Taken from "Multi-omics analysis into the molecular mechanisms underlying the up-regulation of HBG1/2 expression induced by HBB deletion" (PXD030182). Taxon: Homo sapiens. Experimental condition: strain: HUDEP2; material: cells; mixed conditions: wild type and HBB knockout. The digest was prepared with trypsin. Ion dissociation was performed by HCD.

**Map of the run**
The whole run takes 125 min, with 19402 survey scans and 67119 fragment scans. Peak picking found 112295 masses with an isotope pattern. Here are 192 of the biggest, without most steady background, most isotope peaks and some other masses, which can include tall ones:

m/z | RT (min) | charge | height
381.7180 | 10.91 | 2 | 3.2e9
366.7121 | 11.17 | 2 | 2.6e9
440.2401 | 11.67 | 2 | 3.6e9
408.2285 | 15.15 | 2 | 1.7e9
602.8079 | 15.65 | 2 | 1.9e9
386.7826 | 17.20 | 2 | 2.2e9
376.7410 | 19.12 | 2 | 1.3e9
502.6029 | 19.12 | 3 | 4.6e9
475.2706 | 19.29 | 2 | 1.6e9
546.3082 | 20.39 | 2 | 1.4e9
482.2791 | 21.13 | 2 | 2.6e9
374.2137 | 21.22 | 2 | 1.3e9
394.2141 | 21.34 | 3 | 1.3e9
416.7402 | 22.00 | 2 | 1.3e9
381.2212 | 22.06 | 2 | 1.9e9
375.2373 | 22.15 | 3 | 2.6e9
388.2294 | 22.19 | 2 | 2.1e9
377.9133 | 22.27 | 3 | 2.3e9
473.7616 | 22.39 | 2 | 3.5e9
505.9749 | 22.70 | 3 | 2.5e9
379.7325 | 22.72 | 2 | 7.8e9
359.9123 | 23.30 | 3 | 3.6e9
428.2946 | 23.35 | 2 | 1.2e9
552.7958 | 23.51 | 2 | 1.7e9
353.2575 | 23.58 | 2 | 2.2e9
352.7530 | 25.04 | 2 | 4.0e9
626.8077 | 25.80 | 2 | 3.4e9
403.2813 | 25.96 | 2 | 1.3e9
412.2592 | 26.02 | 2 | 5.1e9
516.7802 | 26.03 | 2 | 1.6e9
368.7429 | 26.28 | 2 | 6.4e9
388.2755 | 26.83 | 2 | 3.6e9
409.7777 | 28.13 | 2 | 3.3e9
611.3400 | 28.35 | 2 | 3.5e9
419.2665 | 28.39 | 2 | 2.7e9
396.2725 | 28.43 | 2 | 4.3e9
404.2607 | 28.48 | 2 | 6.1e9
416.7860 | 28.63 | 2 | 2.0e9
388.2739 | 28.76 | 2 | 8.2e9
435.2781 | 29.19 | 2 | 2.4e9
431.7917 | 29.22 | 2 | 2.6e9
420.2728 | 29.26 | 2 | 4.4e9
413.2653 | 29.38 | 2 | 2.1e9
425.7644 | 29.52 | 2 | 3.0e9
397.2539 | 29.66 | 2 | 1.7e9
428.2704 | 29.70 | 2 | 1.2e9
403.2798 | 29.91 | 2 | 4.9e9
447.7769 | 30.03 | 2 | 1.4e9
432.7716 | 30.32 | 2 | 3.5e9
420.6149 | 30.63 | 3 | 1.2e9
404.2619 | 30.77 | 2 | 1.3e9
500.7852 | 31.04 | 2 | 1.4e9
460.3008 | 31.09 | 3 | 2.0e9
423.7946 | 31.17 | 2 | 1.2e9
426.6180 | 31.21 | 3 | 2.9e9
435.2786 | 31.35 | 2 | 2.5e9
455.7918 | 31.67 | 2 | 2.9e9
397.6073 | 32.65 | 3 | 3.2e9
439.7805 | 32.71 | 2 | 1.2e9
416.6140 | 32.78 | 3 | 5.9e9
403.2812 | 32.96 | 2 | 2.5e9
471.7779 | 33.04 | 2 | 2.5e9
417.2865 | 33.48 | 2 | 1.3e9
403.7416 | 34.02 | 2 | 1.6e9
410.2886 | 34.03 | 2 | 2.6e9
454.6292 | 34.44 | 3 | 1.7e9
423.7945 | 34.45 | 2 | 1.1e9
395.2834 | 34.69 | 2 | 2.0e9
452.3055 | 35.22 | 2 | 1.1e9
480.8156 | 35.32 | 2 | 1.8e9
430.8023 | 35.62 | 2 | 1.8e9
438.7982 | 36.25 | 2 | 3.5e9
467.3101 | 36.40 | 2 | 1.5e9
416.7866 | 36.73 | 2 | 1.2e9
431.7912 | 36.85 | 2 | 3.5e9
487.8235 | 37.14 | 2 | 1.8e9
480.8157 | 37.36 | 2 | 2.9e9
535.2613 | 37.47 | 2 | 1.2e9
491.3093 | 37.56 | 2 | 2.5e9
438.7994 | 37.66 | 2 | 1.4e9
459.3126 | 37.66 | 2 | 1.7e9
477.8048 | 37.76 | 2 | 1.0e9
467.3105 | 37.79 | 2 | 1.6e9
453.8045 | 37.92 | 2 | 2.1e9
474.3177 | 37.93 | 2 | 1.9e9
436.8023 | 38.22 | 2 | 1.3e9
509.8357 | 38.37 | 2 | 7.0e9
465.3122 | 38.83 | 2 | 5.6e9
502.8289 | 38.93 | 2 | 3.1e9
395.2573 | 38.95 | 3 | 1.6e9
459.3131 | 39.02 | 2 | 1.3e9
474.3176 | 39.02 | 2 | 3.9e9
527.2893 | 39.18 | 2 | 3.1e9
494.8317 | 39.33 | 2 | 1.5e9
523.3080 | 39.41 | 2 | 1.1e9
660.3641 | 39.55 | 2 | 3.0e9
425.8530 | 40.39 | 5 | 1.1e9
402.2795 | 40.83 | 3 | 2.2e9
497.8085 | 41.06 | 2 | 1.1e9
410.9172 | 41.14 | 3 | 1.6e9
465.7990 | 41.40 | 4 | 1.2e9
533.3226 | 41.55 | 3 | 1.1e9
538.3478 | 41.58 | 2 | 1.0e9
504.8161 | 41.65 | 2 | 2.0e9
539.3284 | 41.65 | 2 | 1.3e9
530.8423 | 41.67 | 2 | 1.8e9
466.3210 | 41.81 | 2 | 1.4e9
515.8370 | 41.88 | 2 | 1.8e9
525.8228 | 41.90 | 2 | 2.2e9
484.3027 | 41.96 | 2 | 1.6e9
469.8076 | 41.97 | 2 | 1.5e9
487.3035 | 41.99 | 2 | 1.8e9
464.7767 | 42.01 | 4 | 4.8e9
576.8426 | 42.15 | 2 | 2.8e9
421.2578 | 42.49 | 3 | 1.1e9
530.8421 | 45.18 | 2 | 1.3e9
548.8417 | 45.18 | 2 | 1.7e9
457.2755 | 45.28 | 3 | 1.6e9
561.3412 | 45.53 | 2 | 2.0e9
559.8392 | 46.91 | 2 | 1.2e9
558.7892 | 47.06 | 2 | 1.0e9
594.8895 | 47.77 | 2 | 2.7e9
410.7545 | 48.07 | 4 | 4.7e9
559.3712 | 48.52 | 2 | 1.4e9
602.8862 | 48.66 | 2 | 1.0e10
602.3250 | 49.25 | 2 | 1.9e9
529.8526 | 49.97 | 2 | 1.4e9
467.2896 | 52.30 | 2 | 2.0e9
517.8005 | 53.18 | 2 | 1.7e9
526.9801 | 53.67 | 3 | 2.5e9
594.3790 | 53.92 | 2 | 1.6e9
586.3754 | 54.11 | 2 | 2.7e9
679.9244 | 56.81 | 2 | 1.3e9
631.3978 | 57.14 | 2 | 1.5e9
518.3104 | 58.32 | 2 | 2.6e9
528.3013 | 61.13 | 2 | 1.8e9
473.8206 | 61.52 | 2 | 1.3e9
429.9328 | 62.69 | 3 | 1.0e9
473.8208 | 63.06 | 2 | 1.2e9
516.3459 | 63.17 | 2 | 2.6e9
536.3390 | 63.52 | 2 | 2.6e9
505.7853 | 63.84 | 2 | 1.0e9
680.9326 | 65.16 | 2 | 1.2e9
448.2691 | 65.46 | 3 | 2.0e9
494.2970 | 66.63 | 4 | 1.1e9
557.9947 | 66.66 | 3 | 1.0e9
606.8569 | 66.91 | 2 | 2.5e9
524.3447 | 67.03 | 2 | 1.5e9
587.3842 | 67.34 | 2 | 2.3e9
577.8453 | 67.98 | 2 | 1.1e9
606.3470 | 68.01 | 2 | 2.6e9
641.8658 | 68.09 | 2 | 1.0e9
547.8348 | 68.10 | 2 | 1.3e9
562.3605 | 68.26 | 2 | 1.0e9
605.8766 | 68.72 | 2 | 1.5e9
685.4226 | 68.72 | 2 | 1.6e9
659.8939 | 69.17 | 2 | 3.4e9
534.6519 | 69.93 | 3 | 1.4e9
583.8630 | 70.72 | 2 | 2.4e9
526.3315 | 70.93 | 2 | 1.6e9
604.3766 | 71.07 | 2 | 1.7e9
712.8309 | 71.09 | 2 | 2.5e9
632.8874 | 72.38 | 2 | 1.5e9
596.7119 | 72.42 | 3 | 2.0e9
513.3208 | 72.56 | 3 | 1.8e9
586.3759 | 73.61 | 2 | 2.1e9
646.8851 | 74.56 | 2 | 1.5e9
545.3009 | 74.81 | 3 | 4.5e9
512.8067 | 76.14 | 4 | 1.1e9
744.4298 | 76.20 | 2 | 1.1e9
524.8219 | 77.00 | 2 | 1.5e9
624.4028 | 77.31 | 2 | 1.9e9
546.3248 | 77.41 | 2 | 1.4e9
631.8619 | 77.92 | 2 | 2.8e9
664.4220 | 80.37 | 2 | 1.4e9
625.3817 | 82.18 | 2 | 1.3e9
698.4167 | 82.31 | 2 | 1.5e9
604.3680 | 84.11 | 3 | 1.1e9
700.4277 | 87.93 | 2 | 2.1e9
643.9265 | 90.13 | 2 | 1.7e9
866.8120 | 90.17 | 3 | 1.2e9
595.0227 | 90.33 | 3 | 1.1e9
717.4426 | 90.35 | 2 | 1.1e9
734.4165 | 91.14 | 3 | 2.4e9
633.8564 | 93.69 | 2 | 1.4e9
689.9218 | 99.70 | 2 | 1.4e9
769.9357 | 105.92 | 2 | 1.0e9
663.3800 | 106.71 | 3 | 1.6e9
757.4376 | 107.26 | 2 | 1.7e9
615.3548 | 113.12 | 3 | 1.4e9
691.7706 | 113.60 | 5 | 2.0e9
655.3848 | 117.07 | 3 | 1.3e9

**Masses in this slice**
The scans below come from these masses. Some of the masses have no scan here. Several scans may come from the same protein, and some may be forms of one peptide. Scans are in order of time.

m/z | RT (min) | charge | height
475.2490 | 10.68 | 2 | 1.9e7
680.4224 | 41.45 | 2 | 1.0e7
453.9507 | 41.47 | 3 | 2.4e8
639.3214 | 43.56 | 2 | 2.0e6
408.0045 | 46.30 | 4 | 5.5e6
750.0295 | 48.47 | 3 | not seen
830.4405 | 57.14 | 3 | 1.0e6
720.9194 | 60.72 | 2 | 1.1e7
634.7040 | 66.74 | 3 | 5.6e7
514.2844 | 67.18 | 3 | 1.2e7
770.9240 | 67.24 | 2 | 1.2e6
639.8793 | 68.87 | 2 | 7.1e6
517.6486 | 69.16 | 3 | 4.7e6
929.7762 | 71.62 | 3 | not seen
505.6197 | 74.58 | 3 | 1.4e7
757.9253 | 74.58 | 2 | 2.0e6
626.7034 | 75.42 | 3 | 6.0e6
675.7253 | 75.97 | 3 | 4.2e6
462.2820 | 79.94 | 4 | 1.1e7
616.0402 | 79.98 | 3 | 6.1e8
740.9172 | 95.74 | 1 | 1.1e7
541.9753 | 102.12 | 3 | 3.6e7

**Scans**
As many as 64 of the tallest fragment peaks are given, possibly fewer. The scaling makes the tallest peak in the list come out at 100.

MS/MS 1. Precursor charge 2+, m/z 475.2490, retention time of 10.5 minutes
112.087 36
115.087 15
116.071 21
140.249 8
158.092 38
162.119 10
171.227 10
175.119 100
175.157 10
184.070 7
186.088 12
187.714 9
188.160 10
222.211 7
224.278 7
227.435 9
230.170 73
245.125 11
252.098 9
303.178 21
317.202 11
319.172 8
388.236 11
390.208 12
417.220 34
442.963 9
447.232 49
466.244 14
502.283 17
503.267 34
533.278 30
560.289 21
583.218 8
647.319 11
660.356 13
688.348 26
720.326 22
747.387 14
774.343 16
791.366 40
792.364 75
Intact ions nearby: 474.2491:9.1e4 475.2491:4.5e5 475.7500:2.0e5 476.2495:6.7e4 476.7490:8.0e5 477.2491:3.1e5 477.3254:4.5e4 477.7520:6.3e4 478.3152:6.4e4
Call: [TMT6plex]-ASDGQSR
Confidence in the match: 60%
Not ruled out: anything else - 40%
Fragment annotation: y_1 175.119, intact tag 230.170, y_4 447.232, y_1-NH3 158.092, imm(R-NH3) 112.087, b_3 503.267, b_5 688.348, b_4 560.289, precursor-H2O^2+ 466.244, a_5 660.356, y_3 390.208, y_2-NH3 245.125, b_2 388.236

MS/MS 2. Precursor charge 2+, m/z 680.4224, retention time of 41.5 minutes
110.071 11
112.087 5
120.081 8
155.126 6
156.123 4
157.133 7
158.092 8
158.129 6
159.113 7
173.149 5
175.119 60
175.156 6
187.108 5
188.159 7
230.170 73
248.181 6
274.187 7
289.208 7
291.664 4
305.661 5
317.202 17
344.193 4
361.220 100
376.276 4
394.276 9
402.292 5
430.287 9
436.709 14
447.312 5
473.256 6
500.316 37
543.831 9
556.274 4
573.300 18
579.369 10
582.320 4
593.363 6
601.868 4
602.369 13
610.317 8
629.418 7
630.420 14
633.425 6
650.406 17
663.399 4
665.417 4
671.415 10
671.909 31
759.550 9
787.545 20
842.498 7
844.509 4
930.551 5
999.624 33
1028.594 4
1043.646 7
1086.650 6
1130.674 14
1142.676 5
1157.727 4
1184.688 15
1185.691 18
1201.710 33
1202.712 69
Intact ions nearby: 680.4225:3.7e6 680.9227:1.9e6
Call: [TMT6plex]-SLK[TMT6plex]PDSVR
Confidence in the match: 99%
Fragment annotation: y_3 361.220, intact tag 230.170, y_1 175.119, b_5^2+ 500.316, b_5 999.624, precursor-NH3^2+ 671.909, b_3 787.545, y_5 573.300, b_1 317.202, precursor-H2O^2+ 671.415, b_2 430.287, a_3 759.550, b_6^2+ 543.831, y_1-NH3 158.092, internal SV-CO 159.113, y_2 274.187, y_7 1043.646, a_1 289.208, b_7^2+ 593.363, b_6 1086.650, y_6 930.551, imm(R-NH3) 112.087, internal SV 187.108, a_2 402.292, y_5-NH3 556.274, y_3-NH3 344.193

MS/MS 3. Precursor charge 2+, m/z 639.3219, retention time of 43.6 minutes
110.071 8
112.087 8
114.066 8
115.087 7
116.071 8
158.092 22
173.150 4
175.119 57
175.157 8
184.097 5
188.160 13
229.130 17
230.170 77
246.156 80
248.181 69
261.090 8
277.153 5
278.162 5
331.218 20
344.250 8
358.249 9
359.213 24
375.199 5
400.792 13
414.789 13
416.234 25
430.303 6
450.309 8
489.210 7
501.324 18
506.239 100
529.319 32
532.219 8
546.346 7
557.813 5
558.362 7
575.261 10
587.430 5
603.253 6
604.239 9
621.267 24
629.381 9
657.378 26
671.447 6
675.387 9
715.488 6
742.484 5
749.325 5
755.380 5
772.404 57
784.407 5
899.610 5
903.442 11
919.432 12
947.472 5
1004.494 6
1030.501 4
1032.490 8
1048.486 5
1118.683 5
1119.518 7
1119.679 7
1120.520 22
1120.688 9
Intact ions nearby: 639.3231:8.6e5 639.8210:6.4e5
Call: [TMT6plex]-EGLQN[Deamidated]MEAR
Confidence in the match: 99%
Fragment annotation: y_4 506.239, y_2 246.156, intact tag 230.170, y_1 175.119, b_5 772.404, b_3 529.319, b_4 657.378, b_2 416.234, b_1 359.213, y_5 621.267, y_1-NH3 158.092, a_1 331.218, a_3 501.324, y_2-NH3 229.130, y_8 919.432, b_6 903.442, a_4 629.381, y_5-NH3 604.239, b_7 1032.490, internal ME 261.090, imm(R-NH3) 112.087, y_4-NH3 489.210, a_7 1004.494, y_5-H2O 603.253, b_5-NH3 755.380, y_3 375.199, y_6 749.325

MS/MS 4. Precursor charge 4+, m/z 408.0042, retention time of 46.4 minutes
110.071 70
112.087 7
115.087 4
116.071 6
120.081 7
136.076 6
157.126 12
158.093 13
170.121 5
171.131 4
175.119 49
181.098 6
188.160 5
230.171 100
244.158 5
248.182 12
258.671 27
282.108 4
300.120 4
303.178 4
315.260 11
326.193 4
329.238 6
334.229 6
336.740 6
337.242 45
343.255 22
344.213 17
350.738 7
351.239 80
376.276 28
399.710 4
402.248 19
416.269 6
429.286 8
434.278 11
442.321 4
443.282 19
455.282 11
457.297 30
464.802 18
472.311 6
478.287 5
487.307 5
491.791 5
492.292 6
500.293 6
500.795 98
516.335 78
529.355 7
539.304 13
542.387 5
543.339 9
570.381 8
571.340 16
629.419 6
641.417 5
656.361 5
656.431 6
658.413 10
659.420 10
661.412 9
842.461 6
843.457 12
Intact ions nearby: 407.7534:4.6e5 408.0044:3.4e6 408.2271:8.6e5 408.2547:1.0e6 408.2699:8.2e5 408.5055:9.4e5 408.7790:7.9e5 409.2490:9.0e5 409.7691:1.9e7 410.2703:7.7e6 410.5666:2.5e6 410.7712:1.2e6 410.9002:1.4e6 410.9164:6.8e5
Call: [TMT6plex]-NK[TMT6plex]PSDLGT[Dehydrated]K[TMT6plex]
Confidence in the match: 85%
Not ruled out: anything else - 15%
Fragment annotation: intact tag 230.171, b_5^2+ 500.795, b_2^2+ 351.239, y_3 516.335, y_1 376.276, y_3^2+ 258.671, b_4^2+ 443.282, b_1 344.213, b_4-H2O^2+ 434.278, b_5-H2O^2+ isotope 492.292, y_4 629.419, b_5-H2O^2+ 491.791, internal PSD-H2O 282.108, internal PSD 300.120

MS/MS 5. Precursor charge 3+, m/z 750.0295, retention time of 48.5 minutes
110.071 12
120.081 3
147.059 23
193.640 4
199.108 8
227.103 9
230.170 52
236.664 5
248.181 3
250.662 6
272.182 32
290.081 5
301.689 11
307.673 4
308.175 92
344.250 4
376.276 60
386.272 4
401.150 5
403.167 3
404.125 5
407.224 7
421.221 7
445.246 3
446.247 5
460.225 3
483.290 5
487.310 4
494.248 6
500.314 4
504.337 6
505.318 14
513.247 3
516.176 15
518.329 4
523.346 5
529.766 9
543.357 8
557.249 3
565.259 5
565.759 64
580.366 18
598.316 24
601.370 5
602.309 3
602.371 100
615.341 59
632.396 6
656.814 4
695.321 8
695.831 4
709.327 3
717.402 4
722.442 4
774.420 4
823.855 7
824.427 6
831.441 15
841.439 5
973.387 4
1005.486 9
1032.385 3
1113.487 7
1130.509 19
Call: [+229.1629]-RNDPEC[+71.0371]DLC[+71.0371]GGDPEK[+229.1629]
Confidence in the match: 90%
Fragment annotation: y_3 602.371, b_3^2+ 308.175, b_7^2+ 565.759, y_1 376.276, b_3 615.341, intact tag 230.170, b_3-NH3 598.316, b_7 1130.509, internal DPEC[+71.0371] 516.176, y_6 831.441, y_2 505.318, y_3^2+ 301.689, internal PE 227.103, y_7 1005.486, y_10-H2O^2+ 695.321, internal PE-CO 199.108, b_7-NH3 1113.487, b_5^2+ 421.221, b_12^2+ 823.855, b_2^2+ 250.662, b_5 841.439, b_2-NH3 483.290, internal PEC[+71.0371] 401.150, internal C[+71.0371]GGD 404.125, internal C[+71.0371]D 290.081, b_2 500.314, b_1^2+ 193.640, y_5 774.420, y_2-H2O 487.310, y_4 717.402, b_1 386.272, b_9^2+ 709.327, b_7-NH3^2+ 557.249, internal C[+71.0371]DL 403.167

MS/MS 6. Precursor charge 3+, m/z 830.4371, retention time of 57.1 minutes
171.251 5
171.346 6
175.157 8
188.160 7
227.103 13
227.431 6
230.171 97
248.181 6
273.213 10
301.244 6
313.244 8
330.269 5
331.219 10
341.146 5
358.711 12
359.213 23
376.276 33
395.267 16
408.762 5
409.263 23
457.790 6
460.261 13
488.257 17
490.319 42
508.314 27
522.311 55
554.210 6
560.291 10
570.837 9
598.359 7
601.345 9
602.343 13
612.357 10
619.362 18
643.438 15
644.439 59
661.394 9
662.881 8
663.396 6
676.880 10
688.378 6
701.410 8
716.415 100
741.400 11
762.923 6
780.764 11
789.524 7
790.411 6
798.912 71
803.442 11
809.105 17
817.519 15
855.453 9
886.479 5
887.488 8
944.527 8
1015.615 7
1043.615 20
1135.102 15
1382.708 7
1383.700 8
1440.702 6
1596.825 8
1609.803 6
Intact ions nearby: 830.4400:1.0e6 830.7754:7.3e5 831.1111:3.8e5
Call: [TMT6plex]-ETK[TMT6plex]PEPM[Oxidation]EEDLPENK[TMT6plex]
Confidence in the match: 99%
Fragment annotation: y_4 716.415, intact tag 230.171, b_5^2+ 522.311, y_2 490.319, y_1 376.276, b_1 359.213, b_3^2+ 409.263, b_5 1043.615, y_3 619.362, precursor-CH4SO^3+ 809.105, b_3 817.519, internal PE 227.103, b_2 460.261, y_4^2+ 358.711, a_1 331.219, b_6^2+ 570.837, b_10-CH4SO 1596.825, y_6 944.527, y_10-CH4SO isotope 1383.700, y_10-CH4SO 1382.708, a_3 789.524, a_5 1015.615, b_4^2+ 457.790, internal PEN 341.146

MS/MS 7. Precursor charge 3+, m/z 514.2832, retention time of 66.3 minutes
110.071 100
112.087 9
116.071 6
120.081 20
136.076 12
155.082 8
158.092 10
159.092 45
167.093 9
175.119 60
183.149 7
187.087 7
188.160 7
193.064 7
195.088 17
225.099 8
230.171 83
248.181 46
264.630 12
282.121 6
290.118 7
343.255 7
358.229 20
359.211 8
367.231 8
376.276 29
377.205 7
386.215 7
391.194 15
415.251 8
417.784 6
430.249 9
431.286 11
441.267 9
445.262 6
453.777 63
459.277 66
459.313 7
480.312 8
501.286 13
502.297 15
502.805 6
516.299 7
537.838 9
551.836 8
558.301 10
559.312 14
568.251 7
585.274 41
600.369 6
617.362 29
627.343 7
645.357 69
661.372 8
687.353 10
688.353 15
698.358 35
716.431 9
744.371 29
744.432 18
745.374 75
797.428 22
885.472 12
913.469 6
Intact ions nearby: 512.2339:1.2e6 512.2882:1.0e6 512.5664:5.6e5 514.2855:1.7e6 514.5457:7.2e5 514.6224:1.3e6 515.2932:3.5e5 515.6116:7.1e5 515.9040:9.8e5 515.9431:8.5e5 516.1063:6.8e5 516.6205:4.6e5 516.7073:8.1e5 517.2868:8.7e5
Call: [TMT6plex]-GATWVVLGHSER
Confidence in the match: 90%
Fragment annotation: imm(H) 110.071, intact tag 230.171, b_4 645.357, b_3 459.277, y_1 175.119, imm(W) 159.092, y_5 585.274, y_6 698.358, a_4 617.362, y_7 797.428, b_2 358.229, b_5 744.432, internal GH 195.088, y_3 391.194, y_4^2+ 264.630, a_3 431.286, y_1-NH3 158.092, b_3-H2O 441.267, internal GH-CO 167.093, a_5 716.431, imm(R-NH3) 112.087, internal HS 225.099, b_4-H2O 627.343, y_5-NH3 568.251, internal GHS 282.121

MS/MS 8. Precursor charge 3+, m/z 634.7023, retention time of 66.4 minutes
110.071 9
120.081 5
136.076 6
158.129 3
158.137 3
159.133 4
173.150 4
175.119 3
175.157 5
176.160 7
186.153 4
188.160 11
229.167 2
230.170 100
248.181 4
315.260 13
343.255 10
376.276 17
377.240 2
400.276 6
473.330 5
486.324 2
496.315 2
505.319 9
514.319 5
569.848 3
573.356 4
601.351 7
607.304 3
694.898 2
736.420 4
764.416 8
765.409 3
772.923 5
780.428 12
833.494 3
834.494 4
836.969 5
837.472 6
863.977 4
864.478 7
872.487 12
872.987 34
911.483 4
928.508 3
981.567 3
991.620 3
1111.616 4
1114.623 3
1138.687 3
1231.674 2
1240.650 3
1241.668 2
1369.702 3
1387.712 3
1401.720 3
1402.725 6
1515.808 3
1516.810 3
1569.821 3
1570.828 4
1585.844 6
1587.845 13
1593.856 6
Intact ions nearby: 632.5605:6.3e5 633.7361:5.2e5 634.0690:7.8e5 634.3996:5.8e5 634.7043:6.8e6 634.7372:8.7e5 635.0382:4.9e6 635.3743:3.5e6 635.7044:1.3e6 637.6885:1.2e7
Call: [TMT6plex]-IGNSYFK[TMT6plex]EEK[TMT6plex]
Confidence in the match: 99%
Fragment annotation: intact tag 230.170, y_1 376.276, a_1 315.260, y_9^2+ 780.428, b_1 343.255, y_2 505.319, b_5 764.416, b_4 601.351, b_2 400.276, imm(Y) 136.076, b_3 514.319, imm(F) 120.081, a_5 736.420, a_4 573.356, b_6 911.483, y_4 991.620, y_5 1138.687, y_5^2+ 569.848, a_3 486.324, y_4^2+ 496.315, y_7^2+ 694.898

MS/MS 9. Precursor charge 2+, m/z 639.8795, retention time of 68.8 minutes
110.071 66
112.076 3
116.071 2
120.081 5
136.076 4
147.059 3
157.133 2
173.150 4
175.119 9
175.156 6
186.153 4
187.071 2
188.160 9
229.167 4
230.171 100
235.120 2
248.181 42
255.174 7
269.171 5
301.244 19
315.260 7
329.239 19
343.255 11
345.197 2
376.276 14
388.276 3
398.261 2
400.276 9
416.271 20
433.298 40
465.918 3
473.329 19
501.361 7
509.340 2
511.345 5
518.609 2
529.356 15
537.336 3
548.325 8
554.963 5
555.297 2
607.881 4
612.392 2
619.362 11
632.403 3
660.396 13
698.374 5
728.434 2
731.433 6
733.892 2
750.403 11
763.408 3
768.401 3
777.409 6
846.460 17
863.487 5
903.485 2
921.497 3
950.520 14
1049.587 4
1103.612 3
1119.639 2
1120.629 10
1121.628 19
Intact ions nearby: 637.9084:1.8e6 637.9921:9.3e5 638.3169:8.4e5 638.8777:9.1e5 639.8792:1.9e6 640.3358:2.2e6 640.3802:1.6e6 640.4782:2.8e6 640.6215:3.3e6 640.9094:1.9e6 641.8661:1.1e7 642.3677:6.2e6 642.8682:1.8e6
Call: [TMT6plex]-VSLMADGK[TMT6plex]
Confidence in the match: 99%
Fragment annotation: intact tag 230.171, y_2 433.298, b_2 416.271, b_1 329.239, a_1 301.244, b_6 846.460, b_3 529.356, y_1 376.276, y_7 950.520, b_4 660.396, y_5 750.403, y_4 619.362, y_3 548.325, a_3 501.361, b_5 731.433, b_3-H2O 511.345, y_6 863.487, a_2 388.276, a_4 632.403, b_2-H2O 398.261, b_7 903.485

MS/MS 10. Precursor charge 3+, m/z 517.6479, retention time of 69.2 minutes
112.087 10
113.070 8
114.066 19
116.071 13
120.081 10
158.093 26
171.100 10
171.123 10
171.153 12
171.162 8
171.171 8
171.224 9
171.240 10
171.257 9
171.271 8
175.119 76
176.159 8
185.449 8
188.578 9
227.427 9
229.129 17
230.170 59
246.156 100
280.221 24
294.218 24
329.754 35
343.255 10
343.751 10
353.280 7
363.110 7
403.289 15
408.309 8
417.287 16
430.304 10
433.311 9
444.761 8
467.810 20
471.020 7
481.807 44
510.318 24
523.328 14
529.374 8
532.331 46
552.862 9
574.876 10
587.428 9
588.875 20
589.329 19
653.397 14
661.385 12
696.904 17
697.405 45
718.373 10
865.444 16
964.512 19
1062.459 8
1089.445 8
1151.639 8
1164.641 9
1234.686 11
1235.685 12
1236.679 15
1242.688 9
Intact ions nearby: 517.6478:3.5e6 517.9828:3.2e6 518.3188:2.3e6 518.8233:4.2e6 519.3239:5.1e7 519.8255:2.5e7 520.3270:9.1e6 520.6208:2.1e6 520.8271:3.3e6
Call: [TMT6plex]-K[TMT6plex]VFETLEAR
Confidence in the match: 99%
Fragment annotation: y_2 246.156, y_1 175.119, intact tag 230.170, b_5^2+ 532.331, b_4^2+ 481.807, y_1-NH3 158.093, b_1^2+ 294.218, b_6^2+ 588.875, y_5 589.329, y_8 964.512, y_2-NH3 229.129, b_3^2+ 417.287, y_7 865.444, b_5-H2O^2+ 523.328, b_7^2+ 653.397, b_2^2+ 343.751, imm(R-NH3) 112.087, imm(F) 120.081, y_6 718.373, b_1 587.428

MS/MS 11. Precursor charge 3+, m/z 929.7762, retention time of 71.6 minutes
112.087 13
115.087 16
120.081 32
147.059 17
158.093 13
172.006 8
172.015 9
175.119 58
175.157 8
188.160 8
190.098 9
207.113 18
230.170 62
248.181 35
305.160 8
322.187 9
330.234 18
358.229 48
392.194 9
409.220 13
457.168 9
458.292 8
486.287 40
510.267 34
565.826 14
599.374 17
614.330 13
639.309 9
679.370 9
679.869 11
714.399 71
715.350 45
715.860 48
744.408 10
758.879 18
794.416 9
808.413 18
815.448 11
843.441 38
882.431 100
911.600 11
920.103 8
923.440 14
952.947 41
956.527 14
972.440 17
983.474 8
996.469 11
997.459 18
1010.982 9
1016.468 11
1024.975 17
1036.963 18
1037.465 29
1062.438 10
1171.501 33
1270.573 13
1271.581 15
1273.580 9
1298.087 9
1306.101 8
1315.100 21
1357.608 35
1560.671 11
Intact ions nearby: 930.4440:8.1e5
Call: [+229.1629]-QQIDELRDSDSVC[+71.0371]DSGVETSFR as its M+1 isotope
Confidence in the match: 90%
Fragment annotation: y_8 882.431, b_4 714.399, intact tag 230.170, y_1 175.119, b_1 358.229, b_14^2+ 952.947, b_2 486.287, b_5 843.441, y_12 1357.608, y_4 510.267, y_10 1171.501, imm(F) 120.081, y_18^2+ isotope 1037.465, y_9 997.459, b_12^2+ 808.413, a_1 330.234, b_11^2+ 758.879, y_18^2+ 1036.963, y_17^2+ 972.440, b_16^2+ 1024.975, b_3 599.374, y_11 isotope 1271.581, precursor-H2O^3+ 923.440, b_6 956.527, y_11 1270.573, b_8^2+ 614.330, imm(R-NH3) 112.087, y_1-NH3 158.093, y_3 409.220, a_5 815.448, b_16-NH3^2+ 1016.468, b_15^2+ 996.469, y_3-NH3 392.194, y_2 322.187, b_21-NH3^2+ 1298.087, y_5 639.309, y_2-NH3 305.160, a_2 458.292

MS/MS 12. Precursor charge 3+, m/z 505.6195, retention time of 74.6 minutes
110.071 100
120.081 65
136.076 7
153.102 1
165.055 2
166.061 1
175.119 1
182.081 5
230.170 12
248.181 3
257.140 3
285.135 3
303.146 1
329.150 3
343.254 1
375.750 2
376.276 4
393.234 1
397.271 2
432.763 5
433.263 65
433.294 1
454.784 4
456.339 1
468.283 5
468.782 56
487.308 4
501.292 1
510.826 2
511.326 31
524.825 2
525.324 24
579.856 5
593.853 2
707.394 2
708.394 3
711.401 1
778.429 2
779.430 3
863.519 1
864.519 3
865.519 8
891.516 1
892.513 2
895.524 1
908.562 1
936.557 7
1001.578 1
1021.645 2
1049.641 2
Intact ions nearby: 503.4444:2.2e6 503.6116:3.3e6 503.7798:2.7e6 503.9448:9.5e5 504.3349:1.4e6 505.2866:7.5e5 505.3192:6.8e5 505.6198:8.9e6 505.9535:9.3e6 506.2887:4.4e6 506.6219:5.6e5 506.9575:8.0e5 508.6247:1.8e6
Call: [TMT6plex]-YK[TMT6plex]DAIHFY
Confidence in the match: 99%
Fragment annotation: imm(H) 110.071, b_3^2+ 433.263, imm(F) 120.081, b_4^2+ 468.782, b_5^2+ 525.324, intact tag 230.170, b_3 865.519, imm(Y) 136.076, b_4 936.557, y_1 182.081, y_2 329.150, internal HF-CO 257.140, internal HF 285.135, b_5 1049.641, a_5 1021.645, b_6^2+ 593.853, b_2^2+ 375.750, a_4 908.562, b_1 393.234

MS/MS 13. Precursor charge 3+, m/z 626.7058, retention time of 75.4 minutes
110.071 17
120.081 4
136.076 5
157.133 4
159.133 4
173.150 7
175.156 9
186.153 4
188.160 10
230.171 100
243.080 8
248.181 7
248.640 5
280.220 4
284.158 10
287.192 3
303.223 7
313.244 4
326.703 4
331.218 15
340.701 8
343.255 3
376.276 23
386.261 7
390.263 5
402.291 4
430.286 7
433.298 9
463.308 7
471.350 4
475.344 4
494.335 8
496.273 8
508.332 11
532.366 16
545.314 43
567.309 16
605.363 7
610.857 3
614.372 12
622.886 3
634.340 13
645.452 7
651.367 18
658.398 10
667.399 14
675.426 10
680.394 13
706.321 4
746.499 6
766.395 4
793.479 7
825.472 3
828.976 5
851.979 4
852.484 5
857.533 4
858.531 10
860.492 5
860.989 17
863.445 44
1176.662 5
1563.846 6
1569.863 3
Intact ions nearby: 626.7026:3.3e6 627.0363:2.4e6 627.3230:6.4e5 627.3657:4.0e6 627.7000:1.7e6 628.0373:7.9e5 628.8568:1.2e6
Call: [TMT6plex]-TVDLK[TMT6plex]PDW[Dioxidation]GK[TMT6plex]
Confidence in the match: 90%
Fragment annotation: intact tag 230.171, y_5 863.445, b_3 545.314, y_1 376.276, y_3 651.367, b_1 331.218, y_7^2+ 667.399, y_3-NH3 634.340, b_7^2+ 614.372, b_5^2+ 508.332, b_4 658.398, y_2 433.298, b_2 430.286, a_1 303.223, b_7-H2O^2+ 605.363, y_4 766.395, a_2 402.291, y_6^2+ 610.857

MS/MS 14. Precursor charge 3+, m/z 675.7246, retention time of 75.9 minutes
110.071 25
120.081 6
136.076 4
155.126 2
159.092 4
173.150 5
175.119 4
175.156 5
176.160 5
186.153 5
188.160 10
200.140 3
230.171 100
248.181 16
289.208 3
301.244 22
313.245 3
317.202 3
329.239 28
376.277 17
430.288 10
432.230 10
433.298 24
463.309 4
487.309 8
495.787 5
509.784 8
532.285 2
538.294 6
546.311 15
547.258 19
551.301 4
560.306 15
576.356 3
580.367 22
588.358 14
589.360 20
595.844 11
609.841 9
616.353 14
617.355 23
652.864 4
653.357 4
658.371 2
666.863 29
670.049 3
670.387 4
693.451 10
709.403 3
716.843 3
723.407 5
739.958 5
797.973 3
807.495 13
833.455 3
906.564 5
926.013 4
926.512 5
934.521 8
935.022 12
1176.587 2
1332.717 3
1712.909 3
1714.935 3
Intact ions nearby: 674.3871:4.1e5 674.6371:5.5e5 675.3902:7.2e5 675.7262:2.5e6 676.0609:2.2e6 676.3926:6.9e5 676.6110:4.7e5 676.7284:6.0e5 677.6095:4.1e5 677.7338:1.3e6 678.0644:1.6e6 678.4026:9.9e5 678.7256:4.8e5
Call: [TMT6plex]-SDDK[TMT6plex]NTVNLFGK[TMT6plex]
Confidence in the match: 99%
Fragment annotation: intact tag 230.171, b_8^2+ 666.863, y_2 433.298, y_3 580.367, b_3 547.258, y_1 376.277, b_6^2+ 560.306, y_5 807.495, y_4 693.451, b_2 432.230, b_7^2+ 609.841, b_5^2+ 509.784, imm(F) 120.081, b_9^2+ 723.407, y_9^2+ 739.958, y_6 906.564, precursor-NH3^3+ isotope 670.387, b_6-H2O^2+ 551.301, b_1 317.202, b_8 1332.717, a_1 289.208, precursor-NH3^3+ 670.049

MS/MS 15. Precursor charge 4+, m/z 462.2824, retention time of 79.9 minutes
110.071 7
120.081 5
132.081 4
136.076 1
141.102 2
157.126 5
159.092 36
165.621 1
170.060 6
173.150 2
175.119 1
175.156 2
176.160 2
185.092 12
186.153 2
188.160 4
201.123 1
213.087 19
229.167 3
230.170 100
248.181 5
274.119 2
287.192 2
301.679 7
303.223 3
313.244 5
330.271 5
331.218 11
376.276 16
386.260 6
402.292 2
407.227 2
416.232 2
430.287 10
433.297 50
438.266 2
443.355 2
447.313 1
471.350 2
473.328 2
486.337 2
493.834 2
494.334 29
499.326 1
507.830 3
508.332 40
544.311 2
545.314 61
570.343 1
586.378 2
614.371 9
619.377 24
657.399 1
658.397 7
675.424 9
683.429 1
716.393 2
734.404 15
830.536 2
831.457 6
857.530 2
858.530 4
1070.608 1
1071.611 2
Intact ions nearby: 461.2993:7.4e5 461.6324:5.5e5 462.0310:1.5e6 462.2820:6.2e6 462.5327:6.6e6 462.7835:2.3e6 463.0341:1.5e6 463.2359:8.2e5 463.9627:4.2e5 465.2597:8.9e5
Against scan 13, this peptide measures about 32.00 Da lighter. Recurring here: that scan's b_1, b_2, b_3, b_4, b_5^2+, b_7^2+, y_1 and y_2. Moved by the same mass: scan 13's y_3 to 619.377, y_4 to 734.404, y_5 to 831.457.
Call: [TMT6plex]-TVDLK[TMT6plex]PDWGK[TMT6plex]
Confidence in the match: 99%
Fragment annotation: intact tag 230.170, b_3 545.314, y_2 433.297, b_5^2+ 508.332, imm(W) 159.092, y_3 619.377, internal PD 213.087, y_1 376.276, y_4 734.404, internal PD-CO 185.092, b_1 331.218, b_2 430.287, b_7^2+ 614.371, y_3-NH3^2+ 301.679, b_4 658.397, y_5 831.457, a_1 303.223, y_4-H2O 716.393, a_2 402.292, y_5^2+ 416.232, internal LK[TMT6plex] 471.350, y_5-H2O^2+ 407.227, internal DLK[TMT6plex] 586.378, internal LK[TMT6plex]-CO 443.355, internal DLK[TMT6plex]P 683.429, internal K[TMT6plex]PD 570.343, b_5-H2O^2+ 499.326

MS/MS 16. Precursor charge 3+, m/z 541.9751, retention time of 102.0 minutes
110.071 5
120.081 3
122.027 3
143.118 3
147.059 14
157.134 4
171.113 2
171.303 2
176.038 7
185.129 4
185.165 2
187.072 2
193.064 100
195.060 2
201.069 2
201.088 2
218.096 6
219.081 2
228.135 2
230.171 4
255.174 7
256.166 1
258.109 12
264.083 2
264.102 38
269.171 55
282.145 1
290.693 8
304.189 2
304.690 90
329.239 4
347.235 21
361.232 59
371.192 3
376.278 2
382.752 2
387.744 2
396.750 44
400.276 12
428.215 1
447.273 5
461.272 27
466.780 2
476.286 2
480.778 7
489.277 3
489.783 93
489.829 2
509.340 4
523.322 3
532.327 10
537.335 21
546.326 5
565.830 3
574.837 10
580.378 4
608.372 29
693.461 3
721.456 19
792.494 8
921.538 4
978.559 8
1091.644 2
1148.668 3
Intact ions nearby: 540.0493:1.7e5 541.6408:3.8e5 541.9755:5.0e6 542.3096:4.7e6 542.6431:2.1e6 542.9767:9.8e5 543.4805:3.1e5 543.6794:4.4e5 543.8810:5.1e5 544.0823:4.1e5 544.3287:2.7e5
Call: [+229.1629]-VAHALAEGLGVIAC[+71.0371]
Confidence in the match: 90%
Fragment annotation: y_1 193.064, b_8^2+ 489.783, b_4^2+ 304.690, b_5^2+ 361.232, b_3^2+ 269.171, b_6^2+ 396.750, y_2 264.102, b_4 608.372, b_7^2+ 461.272, b_3 537.335, b_5 721.456, internal AEG 258.109, b_2 400.276, b_10^2+ 574.837, b_8 978.559, b_6 792.494, b_8-H2O^2+ 480.778, b_9^2+ 546.326, imm(H) 110.071, internal AL-CO 157.134, intact tag 230.171, internal AL 185.129, b_1 329.239, a_4 580.378, a_3 509.340, b_7 921.538, b_10 1148.668, internal LAEG 371.192, b_10-H2O^2+ 565.830, a_5 693.461, internal GL-CO 143.118, internal GLG 228.135, internal GL 171.113, internal AE 201.088, internal EG 187.072, b_9 1091.644, b_6-H2O^2+ 387.744, internal ALA 256.166

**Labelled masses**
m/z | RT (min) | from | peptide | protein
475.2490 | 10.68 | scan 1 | [TMT6plex]-ASDGQSR (uncertain) | UHRF2, if the peptide is right
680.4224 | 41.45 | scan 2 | [TMT6plex]-SLK[TMT6plex]PDSVR | AKR7A2 (or a close relative)
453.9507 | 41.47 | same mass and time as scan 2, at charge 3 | [TMT6plex]-SLK[TMT6plex]PDSVR | AKR7A2 (or a close relative)
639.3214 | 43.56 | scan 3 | [TMT6plex]-EGLQN[Deamidated]MEAR | STIP1
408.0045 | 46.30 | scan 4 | [TMT6plex]-NK[TMT6plex]PSDLGT[Dehydrated]K[TMT6plex] | STIP1
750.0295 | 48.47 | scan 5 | [+229.1629]-RNDPEC[+71.0371]DLC[+71.0371]GGDPEK[+229.1629] | UHRF2
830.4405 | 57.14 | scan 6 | [TMT6plex]-ETK[TMT6plex]PEPM[Oxidation]EEDLPENK[TMT6plex] | STIP1
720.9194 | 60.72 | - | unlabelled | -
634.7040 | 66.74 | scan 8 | [TMT6plex]-IGNSYFK[TMT6plex]EEK[TMT6plex] | STIP1
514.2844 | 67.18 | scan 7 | [TMT6plex]-GATWVVLGHSER | TPI1
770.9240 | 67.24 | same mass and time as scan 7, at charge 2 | [TMT6plex]-GATWVVLGHSER | TPI1
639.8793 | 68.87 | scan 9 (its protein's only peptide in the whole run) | [TMT6plex]-VSLMADGK[TMT6plex] | ZFP91 (rests on one peptide)
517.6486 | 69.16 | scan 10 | [TMT6plex]-K[TMT6plex]VFETLEAR | NFKB1
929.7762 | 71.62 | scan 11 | [+229.1629]-QQIDELRDSDSVC[+71.0371]DSGVETSFR as its M+1 isotope | NFKB1
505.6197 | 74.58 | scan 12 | [TMT6plex]-YK[TMT6plex]DAIHFY | STIP1
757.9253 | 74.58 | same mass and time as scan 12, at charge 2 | [TMT6plex]-YK[TMT6plex]DAIHFY | STIP1
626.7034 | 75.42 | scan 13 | [TMT6plex]-TVDLK[TMT6plex]PDW[Dioxidation]GK[TMT6plex] | STIP1
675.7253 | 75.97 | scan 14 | [TMT6plex]-SDDK[TMT6plex]NTVNLFGK[TMT6plex] | NFKB1
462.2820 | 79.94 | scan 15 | [TMT6plex]-TVDLK[TMT6plex]PDWGK[TMT6plex] | STIP1
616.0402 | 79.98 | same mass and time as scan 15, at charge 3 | [TMT6plex]-TVDLK[TMT6plex]PDWGK[TMT6plex] | STIP1
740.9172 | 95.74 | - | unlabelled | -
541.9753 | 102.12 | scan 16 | [+229.1629]-VAHALAEGLGVIAC[+71.0371] | TPI1

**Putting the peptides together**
- Scans 3, 4, 6, 8, 12, 13 and 15: 6 peptides of Stress-induced-phosphoprotein 1 (STIP1, P31948). These scans cover residues 64-73, 110-118, 161-169, 208-222 and 306-323 of its 543 residues.
- Scans 7 and 16: 2 peptides of Triosephosphate isomerase (TPI1, P60174). These scans cover residues 88-99 and 114-127 of its 249 residues.
- Scans 10, 11 and 14: 3 peptides of Nuclear factor NF-kappa-B p105 subunit (NFKB1, P19838). These scans cover residues 148-156, 449-460 and 913-934 of its 968 residues.